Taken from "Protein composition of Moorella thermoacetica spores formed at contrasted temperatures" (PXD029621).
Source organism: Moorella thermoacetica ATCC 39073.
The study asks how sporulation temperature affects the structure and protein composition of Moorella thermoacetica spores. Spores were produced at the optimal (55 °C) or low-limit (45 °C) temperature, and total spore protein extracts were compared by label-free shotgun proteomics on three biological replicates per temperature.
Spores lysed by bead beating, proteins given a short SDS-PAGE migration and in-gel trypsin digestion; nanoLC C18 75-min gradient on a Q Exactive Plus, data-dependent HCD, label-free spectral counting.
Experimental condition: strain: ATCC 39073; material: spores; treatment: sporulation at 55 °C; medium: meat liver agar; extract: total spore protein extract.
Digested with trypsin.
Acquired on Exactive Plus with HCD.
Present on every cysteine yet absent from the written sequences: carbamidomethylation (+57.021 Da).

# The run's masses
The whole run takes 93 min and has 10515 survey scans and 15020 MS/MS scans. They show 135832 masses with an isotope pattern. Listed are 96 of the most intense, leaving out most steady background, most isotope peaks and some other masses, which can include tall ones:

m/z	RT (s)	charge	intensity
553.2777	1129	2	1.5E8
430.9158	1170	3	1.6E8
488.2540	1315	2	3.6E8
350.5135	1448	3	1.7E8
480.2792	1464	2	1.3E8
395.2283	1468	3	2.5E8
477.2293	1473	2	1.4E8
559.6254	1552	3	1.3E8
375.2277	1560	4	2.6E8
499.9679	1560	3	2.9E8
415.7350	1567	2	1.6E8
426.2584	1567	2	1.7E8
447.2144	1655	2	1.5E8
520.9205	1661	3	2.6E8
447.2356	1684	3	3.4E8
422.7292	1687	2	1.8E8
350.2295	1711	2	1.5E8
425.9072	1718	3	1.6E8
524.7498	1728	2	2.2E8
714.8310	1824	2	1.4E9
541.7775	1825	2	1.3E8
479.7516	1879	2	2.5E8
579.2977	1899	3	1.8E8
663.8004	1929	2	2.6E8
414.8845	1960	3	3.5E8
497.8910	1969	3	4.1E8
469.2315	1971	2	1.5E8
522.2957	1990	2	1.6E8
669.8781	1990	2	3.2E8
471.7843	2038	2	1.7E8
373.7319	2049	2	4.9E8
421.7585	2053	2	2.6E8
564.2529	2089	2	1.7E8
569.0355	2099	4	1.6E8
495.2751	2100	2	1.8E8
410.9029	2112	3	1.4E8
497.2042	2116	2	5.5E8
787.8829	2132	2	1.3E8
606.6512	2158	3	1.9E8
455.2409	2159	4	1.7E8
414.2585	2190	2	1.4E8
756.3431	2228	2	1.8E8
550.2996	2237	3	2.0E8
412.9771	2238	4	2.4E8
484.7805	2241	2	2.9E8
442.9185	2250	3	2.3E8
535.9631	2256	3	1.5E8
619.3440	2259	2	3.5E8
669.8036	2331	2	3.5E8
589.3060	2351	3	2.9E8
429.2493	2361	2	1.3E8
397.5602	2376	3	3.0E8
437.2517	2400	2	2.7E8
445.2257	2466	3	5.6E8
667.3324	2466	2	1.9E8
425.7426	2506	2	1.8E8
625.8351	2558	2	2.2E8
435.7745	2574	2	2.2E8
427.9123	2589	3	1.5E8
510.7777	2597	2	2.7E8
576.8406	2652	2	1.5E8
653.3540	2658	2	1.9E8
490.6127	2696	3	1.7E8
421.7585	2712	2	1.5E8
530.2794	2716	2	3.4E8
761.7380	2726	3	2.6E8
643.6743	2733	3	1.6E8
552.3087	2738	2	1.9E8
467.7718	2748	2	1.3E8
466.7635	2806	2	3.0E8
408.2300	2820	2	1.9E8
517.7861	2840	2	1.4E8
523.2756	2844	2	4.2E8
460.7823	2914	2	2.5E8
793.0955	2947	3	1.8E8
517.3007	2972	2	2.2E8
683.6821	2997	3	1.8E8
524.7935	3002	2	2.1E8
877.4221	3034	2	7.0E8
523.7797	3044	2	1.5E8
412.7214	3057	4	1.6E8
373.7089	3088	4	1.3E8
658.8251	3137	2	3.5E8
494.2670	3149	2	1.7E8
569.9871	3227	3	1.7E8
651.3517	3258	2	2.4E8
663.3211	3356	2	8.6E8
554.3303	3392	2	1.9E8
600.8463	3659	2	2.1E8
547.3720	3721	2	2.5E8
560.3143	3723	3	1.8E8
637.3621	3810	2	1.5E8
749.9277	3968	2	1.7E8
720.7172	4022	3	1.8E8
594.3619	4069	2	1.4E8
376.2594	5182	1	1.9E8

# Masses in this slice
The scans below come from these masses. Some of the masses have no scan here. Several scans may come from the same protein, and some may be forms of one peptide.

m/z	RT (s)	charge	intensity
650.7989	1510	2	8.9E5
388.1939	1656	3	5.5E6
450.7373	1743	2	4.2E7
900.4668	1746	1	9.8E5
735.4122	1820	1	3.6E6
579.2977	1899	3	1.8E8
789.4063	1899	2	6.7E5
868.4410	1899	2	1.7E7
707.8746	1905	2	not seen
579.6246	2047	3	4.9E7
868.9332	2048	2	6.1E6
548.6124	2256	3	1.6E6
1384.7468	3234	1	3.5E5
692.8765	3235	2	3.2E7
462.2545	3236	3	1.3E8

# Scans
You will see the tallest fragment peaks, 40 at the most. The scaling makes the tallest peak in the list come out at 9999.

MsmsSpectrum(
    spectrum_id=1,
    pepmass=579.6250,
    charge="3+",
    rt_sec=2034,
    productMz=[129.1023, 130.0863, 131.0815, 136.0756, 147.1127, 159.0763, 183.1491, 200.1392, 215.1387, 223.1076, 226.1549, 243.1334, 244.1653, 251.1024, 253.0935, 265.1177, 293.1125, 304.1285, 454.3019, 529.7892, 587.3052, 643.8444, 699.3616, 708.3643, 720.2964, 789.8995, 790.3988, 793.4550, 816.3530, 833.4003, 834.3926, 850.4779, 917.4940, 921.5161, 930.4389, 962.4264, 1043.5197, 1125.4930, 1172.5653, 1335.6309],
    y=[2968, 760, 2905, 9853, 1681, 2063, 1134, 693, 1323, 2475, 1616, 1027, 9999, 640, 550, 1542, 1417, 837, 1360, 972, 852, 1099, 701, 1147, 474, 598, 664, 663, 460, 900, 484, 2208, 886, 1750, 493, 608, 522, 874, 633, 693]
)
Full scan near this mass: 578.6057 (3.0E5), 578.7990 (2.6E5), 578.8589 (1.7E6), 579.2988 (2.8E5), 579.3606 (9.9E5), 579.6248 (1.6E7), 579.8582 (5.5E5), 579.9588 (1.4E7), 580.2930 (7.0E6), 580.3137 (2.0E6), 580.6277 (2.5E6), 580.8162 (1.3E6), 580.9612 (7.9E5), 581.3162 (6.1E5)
Best hit: ASYEIN(+0.98)HAGPNQPIPK
Posterior probability: 99%
Protein: Carbon monoxide dehydrogenase/acetyl-CoA synthase subunit alpha (P27988)
Assigned peaks: 147.1127 y1, 244.1653 y2, 454.3019 y4, 793.4550 y7, 850.4779 y8, 921.5161 y9, 529.7892 y10(2+), 587.3052 y11(2+), 643.8444 y12(2+), 708.3643 y13(2+), 789.8995 y14(2+), 159.0763 b2, 816.3530 b7, 129.1023 y1-H2O, 130.0863 y1-NH3, 226.1549 y2-H2O, 699.3616 y13-H2O(2+), 304.1285 b3-H2O, 131.0815 a2, 215.1387 EI-CO internal, 223.1076 SY-CO internal, 243.1334 EI internal, 251.1024 SY internal, 253.0935 N(+0.98)H internal, 265.1177 YE-CO internal, 293.1125 YE internal, 136.0756 Imm-Y, 790.3988 y14(2+)+i

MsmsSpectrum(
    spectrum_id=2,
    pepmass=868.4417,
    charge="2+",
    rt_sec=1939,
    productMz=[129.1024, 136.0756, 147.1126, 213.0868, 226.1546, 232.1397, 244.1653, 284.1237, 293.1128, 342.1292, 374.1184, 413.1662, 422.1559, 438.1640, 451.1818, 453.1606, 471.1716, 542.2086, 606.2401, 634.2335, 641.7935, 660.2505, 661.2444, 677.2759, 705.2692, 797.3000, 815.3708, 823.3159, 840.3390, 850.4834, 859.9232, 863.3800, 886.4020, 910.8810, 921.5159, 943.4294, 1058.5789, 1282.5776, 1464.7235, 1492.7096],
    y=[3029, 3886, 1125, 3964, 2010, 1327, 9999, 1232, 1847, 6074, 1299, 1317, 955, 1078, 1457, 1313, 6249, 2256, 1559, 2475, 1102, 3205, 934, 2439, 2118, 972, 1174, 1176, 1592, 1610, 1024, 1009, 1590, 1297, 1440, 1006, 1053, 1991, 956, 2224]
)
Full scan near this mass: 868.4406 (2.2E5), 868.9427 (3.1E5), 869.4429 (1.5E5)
Against scan 1, the neutral mass is about 0.98 Da lighter. Recurring here: that scan's y1, y2, y8 and y9. Moved by the same mass: that scan's b7 to 815.3708.
Best hit: ASYEINHAGPNQPIPK
Posterior probability: 99%
Protein: Carbon monoxide dehydrogenase/acetyl-CoA synthase subunit alpha (P27988)
Assigned peaks: 147.1126 y1, 244.1653 y2, 850.4834 y8, 921.5159 y9, 1058.5789 y10, 451.1818 b4, 815.3708 b7, 886.4020 b8, 943.4294 b9, 1282.5776 b12, 641.7935 b12(2+), 1492.7096 b14, 129.1024 y1-H2O, 226.1546 y2-H2O, 1464.7235 a14, 859.9232 p-NH3(2+), 136.0756 Imm-Y

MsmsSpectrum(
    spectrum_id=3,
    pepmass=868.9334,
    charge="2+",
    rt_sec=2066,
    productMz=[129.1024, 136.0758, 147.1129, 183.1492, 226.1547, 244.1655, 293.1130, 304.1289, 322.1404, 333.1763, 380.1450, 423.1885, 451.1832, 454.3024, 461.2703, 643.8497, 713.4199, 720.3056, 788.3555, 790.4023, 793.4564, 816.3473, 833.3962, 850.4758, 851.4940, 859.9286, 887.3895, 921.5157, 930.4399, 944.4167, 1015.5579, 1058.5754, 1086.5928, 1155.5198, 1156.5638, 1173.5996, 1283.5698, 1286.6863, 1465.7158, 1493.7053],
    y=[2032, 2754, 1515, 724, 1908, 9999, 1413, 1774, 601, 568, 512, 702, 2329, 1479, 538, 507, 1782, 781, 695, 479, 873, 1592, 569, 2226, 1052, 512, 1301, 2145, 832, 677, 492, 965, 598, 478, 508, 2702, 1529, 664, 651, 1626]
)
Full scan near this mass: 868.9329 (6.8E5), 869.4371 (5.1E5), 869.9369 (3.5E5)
The same neutral mass as scan 1, at another charge. Recurring here: that scan's b7, y1, y2, y4, y7, y8, y9 and y12(2+).
Best hit: ASYEIN(+0.98)HAGPNQPIPK
Posterior probability: 99%
Protein: Carbon monoxide dehydrogenase/acetyl-CoA synthase subunit alpha (P27988)
Assigned peaks: 147.1129 y1, 244.1655 y2, 454.3024 y4, 793.4564 y7, 850.4758 y8, 921.5157 y9, 1058.5754 y10, 1173.5996 y11, 1286.6863 y12, 643.8497 y12(2+), 322.1404 b3, 451.1832 b4, 816.3473 b7, 887.3895 b8, 944.4167 b9, 1283.5698 b12, 1493.7053 b14, 129.1024 y1-H2O, 226.1547 y2-H2O, 304.1289 b3-H2O, 423.1885 a4, 788.3555 a7, 1465.7158 a14, 859.9286 p-H2O(2+), 293.1130 YE internal, 380.1450 SYE internal, 136.0758 Imm-Y

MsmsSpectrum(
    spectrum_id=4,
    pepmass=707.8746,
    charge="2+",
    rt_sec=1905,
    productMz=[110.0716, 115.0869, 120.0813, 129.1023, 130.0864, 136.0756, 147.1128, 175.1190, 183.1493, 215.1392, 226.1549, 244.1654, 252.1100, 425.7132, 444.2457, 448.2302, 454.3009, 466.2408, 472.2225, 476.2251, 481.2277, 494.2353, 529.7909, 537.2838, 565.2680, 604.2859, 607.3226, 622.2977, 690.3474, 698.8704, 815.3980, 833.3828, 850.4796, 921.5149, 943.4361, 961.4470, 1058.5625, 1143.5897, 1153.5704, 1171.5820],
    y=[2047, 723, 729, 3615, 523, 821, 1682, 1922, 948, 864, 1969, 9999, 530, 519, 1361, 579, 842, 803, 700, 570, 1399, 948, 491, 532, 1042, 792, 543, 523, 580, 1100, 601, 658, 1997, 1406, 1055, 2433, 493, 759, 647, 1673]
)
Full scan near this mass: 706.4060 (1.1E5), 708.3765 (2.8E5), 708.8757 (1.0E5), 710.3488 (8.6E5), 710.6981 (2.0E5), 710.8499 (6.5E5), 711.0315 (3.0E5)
Against scan 2, this peptide measures about 321.13 Da lighter. Recurring here: scan 2's y1, y2, y8, y9 and y10. Shifted by that mass, divided by the ion's charge: scan 2's b7 to 494.2353 (b4 here), b8 to 565.2680 (b5 here), b9 to 622.2977 (b6 here), b12 to 961.4470 (b9 here), b12(2+) to 481.2277 (b9(2+) here).
Best hit: EINHAGPNQPIPK
Posterior probability: 99%
Protein: Carbon monoxide dehydrogenase/acetyl-CoA synthase subunit alpha (P27988)
Assigned peaks: 147.1128 y1, 244.1654 y2, 454.3009 y4, 850.4796 y8, 921.5149 y9, 1058.5625 y10, 529.7909 y10(2+), 494.2353 b4, 565.2680 b5, 622.2977 b6, 833.3828 b8, 961.4470 b9, 481.2277 b9(2+), 1171.5820 b11, 129.1023 y1-H2O, 130.0864 y1-NH3, 226.1549 y2-H2O, 476.2251 b4-H2O, 604.2859 b6-H2O, 943.4361 b9-H2O, 472.2225 b9-H2O(2+), 1153.5704 b11-H2O, 215.1392 a2, 466.2408 a4, 1143.5897 a11, 698.8704 p-H2O(2+), 252.1100 NH internal, 110.0716 Imm-H

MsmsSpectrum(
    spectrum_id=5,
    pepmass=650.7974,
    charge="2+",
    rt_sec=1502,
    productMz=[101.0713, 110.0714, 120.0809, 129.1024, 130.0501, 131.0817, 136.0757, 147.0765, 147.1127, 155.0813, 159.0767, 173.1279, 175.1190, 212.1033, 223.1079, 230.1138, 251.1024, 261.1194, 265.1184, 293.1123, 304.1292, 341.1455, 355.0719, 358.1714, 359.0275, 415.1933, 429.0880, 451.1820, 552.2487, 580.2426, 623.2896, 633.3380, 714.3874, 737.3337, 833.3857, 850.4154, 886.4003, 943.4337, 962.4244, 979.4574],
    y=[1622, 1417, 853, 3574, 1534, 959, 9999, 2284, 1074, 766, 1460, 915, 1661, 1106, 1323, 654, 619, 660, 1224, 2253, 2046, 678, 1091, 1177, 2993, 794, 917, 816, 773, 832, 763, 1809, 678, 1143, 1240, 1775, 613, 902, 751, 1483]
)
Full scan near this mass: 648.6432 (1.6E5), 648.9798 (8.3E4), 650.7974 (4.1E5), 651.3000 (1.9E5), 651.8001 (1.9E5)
Relative to scan 2, this peptide measures about 435.29 Da lighter. The peaks in common include scan 2's b4, b8 and b9. Moved by the same mass: scan 2's y8 to 415.1933 (y4 here), y10 to 623.2896 (y6 here).
Best hit: ASYEINHAGPNQ
Posterior probability: 99%
Protein: Carbon monoxide dehydrogenase/acetyl-CoA synthase subunit alpha (P27988)
Assigned peaks: 147.0765 y1, 261.1194 y2, 358.1714 y3, 415.1933 y4, 623.2896 y6, 737.3337 y7, 850.4154 y8, 979.4574 y9, 159.0767 b2, 451.1820 b4, 886.4003 b8, 943.4337 b9, 130.0501 y1-NH3, 341.1455 y3-NH3, 833.3857 y8-NH3, 962.4244 y9-NH3, 304.1292 b3-H2O, 131.0817 a2, 155.0813 GP internal, 212.1033 PN internal, 223.1079 SY-CO internal, 251.1024 SY internal, 265.1184 YE-CO internal, 293.1123 YE internal, 101.0713 Imm-Q, 110.0714 Imm-H, 136.0757 Imm-Y

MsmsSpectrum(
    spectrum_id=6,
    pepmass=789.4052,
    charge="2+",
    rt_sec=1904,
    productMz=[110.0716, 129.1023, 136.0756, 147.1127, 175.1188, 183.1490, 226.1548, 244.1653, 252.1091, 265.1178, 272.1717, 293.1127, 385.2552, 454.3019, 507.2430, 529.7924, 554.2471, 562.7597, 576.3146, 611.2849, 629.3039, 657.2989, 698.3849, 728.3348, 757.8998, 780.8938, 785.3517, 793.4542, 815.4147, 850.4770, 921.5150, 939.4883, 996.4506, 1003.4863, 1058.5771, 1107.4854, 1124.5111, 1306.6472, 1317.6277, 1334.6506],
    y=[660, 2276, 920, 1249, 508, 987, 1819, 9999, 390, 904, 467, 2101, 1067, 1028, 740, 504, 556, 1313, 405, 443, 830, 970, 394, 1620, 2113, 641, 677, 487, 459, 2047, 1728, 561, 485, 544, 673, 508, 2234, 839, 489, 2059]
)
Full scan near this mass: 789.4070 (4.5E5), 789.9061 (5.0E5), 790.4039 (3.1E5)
Against scan 2, the neutral mass is about 158.07 Da lighter. The two peak together, so the shorter may have broken off the longer in the ion source. Recurring here: scan 2's y1, y2, y8, y9 and y10. Moved by the same mass: scan 2's b4 to 293.1127 (b2 here), b7 to 657.2989 (b5 here), b8 to 728.3348 (b6 here), b9 to 785.3517 (b7 here), b12 to 1124.5111 (b10 here).
Best hit: YEINHAGPNQPIPK
Posterior probability: 99%
Protein: Carbon monoxide dehydrogenase/acetyl-CoA synthase subunit alpha (P27988)
Assigned peaks: 147.1127 y1, 244.1653 y2, 454.3019 y4, 793.4542 y7, 850.4770 y8, 921.5150 y9, 1058.5771 y10, 529.7924 y10(2+), 293.1127 b2, 657.2989 b5, 728.3348 b6, 785.3517 b7, 996.4506 b9, 1124.5111 b10, 562.7597 b10(2+), 611.2849 b11(2+), 1334.6506 b12, 129.1023 y1-H2O, 226.1548 y2-H2O, 1107.4854 b10-NH3, 554.2471 b10-NH3(2+), 1317.6277 b12-NH3, 265.1178 a2, 629.3039 a5, 1306.6472 a12, 780.8938 p-NH3(2+), 252.1091 NH internal, 110.0716 Imm-H, 136.0756 Imm-Y

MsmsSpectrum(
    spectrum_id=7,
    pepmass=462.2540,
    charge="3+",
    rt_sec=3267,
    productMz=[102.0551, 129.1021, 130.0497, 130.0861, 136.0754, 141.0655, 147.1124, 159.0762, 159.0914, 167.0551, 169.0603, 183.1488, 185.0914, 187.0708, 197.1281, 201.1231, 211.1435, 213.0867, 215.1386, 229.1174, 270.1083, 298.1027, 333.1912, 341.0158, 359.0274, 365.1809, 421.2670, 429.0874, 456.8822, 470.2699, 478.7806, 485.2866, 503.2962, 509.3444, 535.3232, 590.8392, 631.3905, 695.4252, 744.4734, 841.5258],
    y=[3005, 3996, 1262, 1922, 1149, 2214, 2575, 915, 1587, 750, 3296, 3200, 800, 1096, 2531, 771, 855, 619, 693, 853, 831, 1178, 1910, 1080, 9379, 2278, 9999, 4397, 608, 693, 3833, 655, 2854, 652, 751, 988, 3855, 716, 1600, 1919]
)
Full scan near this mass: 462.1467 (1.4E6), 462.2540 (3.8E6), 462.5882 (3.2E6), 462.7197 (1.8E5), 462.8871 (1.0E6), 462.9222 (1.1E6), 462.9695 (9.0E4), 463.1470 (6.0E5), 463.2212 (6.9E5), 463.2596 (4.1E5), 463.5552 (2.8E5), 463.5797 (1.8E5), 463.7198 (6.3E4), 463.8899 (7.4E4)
Best hit: EGEIDPIKGIWK
Posterior probability: 99%
Protein: Carbon monoxide dehydrogenase/acetyl-CoA synthase subunit alpha (P27988)
Assigned peaks: 147.1124 y1, 333.1912 y2, 503.2962 y4, 631.3905 y5, 744.4734 y6, 841.5258 y7, 421.2670 y7(2+), 478.7806 y8(2+), 535.3232 y9(2+), 187.0708 b2, 129.1021 y1-H2O, 130.0861 y1-NH3, 485.2866 y4-H2O, 470.2699 y8-NH3(2+), 590.8392 y10-H2O(2+), 169.0603 b2-H2O, 298.1027 b3-H2O, 102.0551 a1, 159.0762 a2, 183.1488 PI-CO internal, 185.0914 DP-CO internal, 201.1231 ID-CO internal, 211.1435 PI internal, 213.0867 DP internal, 229.1174 ID internal, 509.3444 PIKGI internal, 695.4252 PIKGIW internal, 159.0914 Imm-W

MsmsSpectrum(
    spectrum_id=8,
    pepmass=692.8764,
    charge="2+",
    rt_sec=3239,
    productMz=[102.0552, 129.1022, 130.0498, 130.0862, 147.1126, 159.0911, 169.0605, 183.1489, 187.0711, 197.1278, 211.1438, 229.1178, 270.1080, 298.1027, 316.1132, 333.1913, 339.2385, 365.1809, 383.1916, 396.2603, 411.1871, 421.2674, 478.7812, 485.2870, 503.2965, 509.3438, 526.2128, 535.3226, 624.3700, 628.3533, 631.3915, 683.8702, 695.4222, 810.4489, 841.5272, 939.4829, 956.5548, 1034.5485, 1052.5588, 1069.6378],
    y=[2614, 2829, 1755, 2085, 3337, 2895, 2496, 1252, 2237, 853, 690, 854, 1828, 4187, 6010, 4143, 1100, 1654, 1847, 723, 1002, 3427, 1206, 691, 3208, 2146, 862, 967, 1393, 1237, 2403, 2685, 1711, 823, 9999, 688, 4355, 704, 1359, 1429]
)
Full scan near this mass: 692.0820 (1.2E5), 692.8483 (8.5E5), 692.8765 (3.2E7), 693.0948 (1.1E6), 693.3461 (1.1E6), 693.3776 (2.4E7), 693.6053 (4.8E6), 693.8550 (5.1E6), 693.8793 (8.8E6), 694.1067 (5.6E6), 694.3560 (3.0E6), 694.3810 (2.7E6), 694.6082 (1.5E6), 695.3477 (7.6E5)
The same neutral mass as scan 7, at another charge and at about the same time. The peaks in common include scan 7's y1, y2, y4, y5, y7, y7(2+), y8(2+) and y9(2+).
Best hit: EGEIDPIKGIWK
Posterior probability: 99%
Protein: Carbon monoxide dehydrogenase/acetyl-CoA synthase subunit alpha (P27988)
Assigned peaks: 147.1126 y1, 333.1913 y2, 503.2965 y4, 631.3915 y5, 841.5272 y7, 421.2674 y7(2+), 956.5548 y8, 478.7812 y8(2+), 1069.6378 y9, 535.3226 y9(2+), 628.3533 y11(2+), 187.0711 b2, 316.1132 b3, 939.4829 b9, 1052.5588 b10, 129.1022 y1-H2O, 130.0862 y1-NH3, 485.2870 y4-H2O, 169.0605 b2-H2O, 298.1027 b3-H2O, 411.1871 b4-H2O, 526.2128 b5-H2O, 1034.5485 b10-H2O, 102.0552 a1, 683.8702 p-H2O(2+), 183.1489 PI-CO internal, 211.1438 PI internal, 229.1178 ID internal, 339.2385 PIK internal, 396.2603 PIKG internal, 509.3438 PIKGI internal, 695.4222 PIKGIW internal, 159.0911 Imm-W

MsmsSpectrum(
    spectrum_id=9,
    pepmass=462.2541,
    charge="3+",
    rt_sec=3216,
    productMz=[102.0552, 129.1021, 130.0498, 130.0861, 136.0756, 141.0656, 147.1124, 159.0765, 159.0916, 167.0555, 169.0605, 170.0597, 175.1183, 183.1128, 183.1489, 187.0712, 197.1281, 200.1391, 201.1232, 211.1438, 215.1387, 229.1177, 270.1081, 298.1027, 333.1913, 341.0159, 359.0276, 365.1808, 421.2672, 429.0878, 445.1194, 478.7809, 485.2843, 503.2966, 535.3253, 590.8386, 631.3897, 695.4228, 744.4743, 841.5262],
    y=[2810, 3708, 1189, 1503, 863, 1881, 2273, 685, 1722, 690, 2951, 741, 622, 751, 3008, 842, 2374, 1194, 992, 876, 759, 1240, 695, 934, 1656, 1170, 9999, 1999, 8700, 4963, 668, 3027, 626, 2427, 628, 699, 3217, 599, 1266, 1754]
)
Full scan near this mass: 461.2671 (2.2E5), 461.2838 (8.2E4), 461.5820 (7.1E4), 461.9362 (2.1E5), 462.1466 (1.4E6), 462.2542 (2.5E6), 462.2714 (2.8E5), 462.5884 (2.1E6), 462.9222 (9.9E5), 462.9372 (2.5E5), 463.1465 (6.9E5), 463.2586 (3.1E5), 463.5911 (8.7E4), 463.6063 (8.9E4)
The same precursor as scan 7. Recurring here: scan 7's y2, y4, y5, y6, y7, y7(2+), y8(2+) and y9(2+).
Best hit: EGEIDPIKGIWK
Posterior probability: 99%
Protein: Carbon monoxide dehydrogenase/acetyl-CoA synthase subunit alpha (P27988)
Assigned peaks: 147.1124 y1, 333.1913 y2, 503.2966 y4, 631.3897 y5, 744.4743 y6, 841.5262 y7, 421.2672 y7(2+), 478.7809 y8(2+), 535.3253 y9(2+), 187.0712 b2, 129.1021 y1-H2O, 130.0861 y1-NH3, 485.2843 y4-H2O, 590.8386 y10-H2O(2+), 169.0605 b2-H2O, 298.1027 b3-H2O, 102.0552 a1, 159.0765 a2, 183.1489 PI-CO internal, 201.1232 ID-CO internal, 211.1438 PI internal, 229.1177 ID internal, 695.4228 PIKGIW internal, 159.0916 Imm-W

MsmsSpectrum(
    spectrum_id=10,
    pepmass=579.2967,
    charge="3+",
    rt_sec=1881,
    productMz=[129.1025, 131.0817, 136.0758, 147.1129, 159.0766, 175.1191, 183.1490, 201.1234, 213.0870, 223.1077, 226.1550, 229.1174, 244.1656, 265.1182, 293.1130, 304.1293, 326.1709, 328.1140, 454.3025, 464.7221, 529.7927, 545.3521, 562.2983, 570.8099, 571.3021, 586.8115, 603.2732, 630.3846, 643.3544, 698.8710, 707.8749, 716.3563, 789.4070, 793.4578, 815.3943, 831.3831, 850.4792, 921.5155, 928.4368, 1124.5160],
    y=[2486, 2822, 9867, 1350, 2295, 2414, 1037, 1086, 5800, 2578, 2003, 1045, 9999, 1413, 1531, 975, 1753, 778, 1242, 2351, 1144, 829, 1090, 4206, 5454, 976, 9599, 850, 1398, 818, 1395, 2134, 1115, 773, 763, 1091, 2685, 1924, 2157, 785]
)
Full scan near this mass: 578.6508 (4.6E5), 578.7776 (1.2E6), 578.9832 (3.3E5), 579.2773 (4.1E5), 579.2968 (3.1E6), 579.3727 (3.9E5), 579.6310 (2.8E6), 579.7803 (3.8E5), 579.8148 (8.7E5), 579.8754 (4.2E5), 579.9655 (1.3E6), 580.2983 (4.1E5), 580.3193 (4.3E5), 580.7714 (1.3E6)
Same neutral mass as scan 2, at another charge. Shared peaks include scan 2's y1, y2, y8 and y9.
Best hit: ASYEINHAGPNQPIPK
Posterior probability: 99%
Protein: Carbon monoxide dehydrogenase/acetyl-CoA synthase subunit alpha (P27988)
Assigned peaks: 147.1129 y1, 244.1656 y2, 454.3025 y4, 793.4578 y7, 850.4792 y8, 921.5155 y9, 529.7927 y10(2+), 586.8115 y11(2+), 643.3544 y12(2+), 707.8749 y13(2+), 789.4070 y14(2+), 159.0766 b2, 129.1025 y1-H2O, 226.1550 y2-H2O, 698.8710 y13-H2O(2+), 304.1293 b3-H2O, 131.0817 a2, 265.1182 YE-CO internal, 293.1130 YE internal, 136.0758 Imm-Y

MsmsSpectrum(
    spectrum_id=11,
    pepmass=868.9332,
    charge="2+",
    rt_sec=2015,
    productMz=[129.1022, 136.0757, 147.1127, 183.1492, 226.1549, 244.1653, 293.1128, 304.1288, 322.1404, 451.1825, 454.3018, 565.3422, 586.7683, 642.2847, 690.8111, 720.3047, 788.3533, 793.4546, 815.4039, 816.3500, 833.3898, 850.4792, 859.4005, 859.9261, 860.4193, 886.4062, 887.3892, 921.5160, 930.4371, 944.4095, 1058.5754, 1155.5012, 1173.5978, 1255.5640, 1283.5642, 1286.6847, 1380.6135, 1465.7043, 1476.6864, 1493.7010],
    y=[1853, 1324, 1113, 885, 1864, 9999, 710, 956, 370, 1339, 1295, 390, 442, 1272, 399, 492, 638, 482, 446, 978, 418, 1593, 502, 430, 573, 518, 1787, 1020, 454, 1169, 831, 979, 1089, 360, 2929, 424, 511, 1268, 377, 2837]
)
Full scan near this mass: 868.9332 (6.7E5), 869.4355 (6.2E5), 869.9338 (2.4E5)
The same precursor as scan 3. Recurring here: scan 3's y2, y4, y7, y8, y9, y10, y11 and y12.
Best hit: ASYEIN(+0.98)HAGPNQPIPK
Posterior probability: 99%
Protein: Carbon monoxide dehydrogenase/acetyl-CoA synthase subunit alpha (P27988)
Assigned peaks: 147.1127 y1, 244.1653 y2, 454.3018 y4, 793.4546 y7, 850.4792 y8, 921.5160 y9, 1058.5754 y10, 1173.5978 y11, 1286.6847 y12, 322.1404 b3, 451.1825 b4, 816.3500 b7, 887.3892 b8, 944.4095 b9, 1155.5012 b11, 1283.5642 b12, 642.2847 b12(2+), 1380.6135 b13, 690.8111 b13(2+), 1493.7010 b14, 129.1022 y1-H2O, 226.1549 y2-H2O, 304.1288 b3-H2O, 1476.6864 b14-NH3, 788.3533 a7, 1255.5640 a12, 1465.7043 a14, 859.9261 p-H2O(2+), 860.4193 p-NH3(2+), 293.1128 YE internal, 136.0757 Imm-Y

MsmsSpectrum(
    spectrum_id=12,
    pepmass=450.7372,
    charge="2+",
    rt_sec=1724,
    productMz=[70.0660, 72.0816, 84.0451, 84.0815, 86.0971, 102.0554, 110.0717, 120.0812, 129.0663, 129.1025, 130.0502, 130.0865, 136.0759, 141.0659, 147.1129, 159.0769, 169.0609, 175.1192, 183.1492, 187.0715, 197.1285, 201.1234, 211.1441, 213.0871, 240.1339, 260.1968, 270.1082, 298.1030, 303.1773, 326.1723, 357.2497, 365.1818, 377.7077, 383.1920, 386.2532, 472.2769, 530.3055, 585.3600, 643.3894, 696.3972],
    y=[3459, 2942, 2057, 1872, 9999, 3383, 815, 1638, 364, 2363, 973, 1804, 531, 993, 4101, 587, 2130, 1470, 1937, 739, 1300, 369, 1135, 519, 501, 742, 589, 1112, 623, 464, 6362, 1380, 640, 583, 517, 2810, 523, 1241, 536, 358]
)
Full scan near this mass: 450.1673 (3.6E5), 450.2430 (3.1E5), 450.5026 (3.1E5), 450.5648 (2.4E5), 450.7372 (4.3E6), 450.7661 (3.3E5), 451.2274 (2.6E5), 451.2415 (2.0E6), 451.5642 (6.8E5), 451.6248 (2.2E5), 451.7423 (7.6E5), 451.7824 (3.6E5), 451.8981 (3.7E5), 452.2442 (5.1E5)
Compared with scan 8, the neutral mass is about 484.28 Da lighter. Recurring here: that scan's b2 and y1. Moved by the same mass: that scan's y7 to 357.2497 (y3 here), y8 to 472.2769 (y4 here), y9 to 585.3600 (y5 here).
Best hit: EGEIDPIK
Posterior probability: 99%
Protein: Carbon monoxide dehydrogenase/acetyl-CoA synthase subunit alpha (P27988)
Assigned peaks: 147.1129 y1, 260.1968 y2, 357.2497 y3, 472.2769 y4, 585.3600 y5, 187.0715 b2, 129.1025 y1-H2O, 130.0865 y1-NH3, 696.3972 y6-H2O, 169.0609 b2-H2O, 298.1030 b3-H2O, 102.0554 a1, 159.0769 a2, 183.1492 PI-CO internal, 211.1441 PI internal, 213.0871 DP internal, 326.1723 IDP internal, 70.0660 Imm-P, 84.0451 Imm-E-H2O, 84.0815 Imm-K-NH3, 86.0971 Imm-L/I

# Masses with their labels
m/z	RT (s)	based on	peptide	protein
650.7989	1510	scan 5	ASYEINHAGPNQ	Carbon monoxide dehydrogenase/acetyl-CoA synthase subunit alpha (P27988)
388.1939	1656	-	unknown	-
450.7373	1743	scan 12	EGEIDPIK	Carbon monoxide dehydrogenase/acetyl-CoA synthase subunit alpha (P27988)
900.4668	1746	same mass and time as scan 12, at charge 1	EGEIDPIK	Carbon monoxide dehydrogenase/acetyl-CoA synthase subunit alpha (P27988)
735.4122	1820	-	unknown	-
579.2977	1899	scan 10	ASYEINHAGPNQPIPK	Carbon monoxide dehydrogenase/acetyl-CoA synthase subunit alpha (P27988)
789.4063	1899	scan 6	YEINHAGPNQPIPK	Carbon monoxide dehydrogenase/acetyl-CoA synthase subunit alpha (P27988)
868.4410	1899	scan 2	ASYEINHAGPNQPIPK	Carbon monoxide dehydrogenase/acetyl-CoA synthase subunit alpha (P27988)
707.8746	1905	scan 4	EINHAGPNQPIPK	Carbon monoxide dehydrogenase/acetyl-CoA synthase subunit alpha (P27988)
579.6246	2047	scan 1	ASYEIN(+0.98)HAGPNQPIPK	Carbon monoxide dehydrogenase/acetyl-CoA synthase subunit alpha (P27988)
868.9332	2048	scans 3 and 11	ASYEIN(+0.98)HAGPNQPIPK	Carbon monoxide dehydrogenase/acetyl-CoA synthase subunit alpha (P27988)
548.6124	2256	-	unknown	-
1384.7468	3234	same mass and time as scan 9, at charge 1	EGEIDPIKGIWK	Carbon monoxide dehydrogenase/acetyl-CoA synthase subunit alpha (P27988)
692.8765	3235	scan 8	EGEIDPIKGIWK	Carbon monoxide dehydrogenase/acetyl-CoA synthase subunit alpha (P27988)
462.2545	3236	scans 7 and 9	EGEIDPIKGIWK	Carbon monoxide dehydrogenase/acetyl-CoA synthase subunit alpha (P27988)

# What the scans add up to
- Scans 1, 2, 3, 4, 5, 6, 7, 8, 9, 10, 11 and 12: 6 peptides of Carbon monoxide dehydrogenase/acetyl-CoA synthase subunit alpha (P27988). These scans cover residues 538-565 of its 729 residues.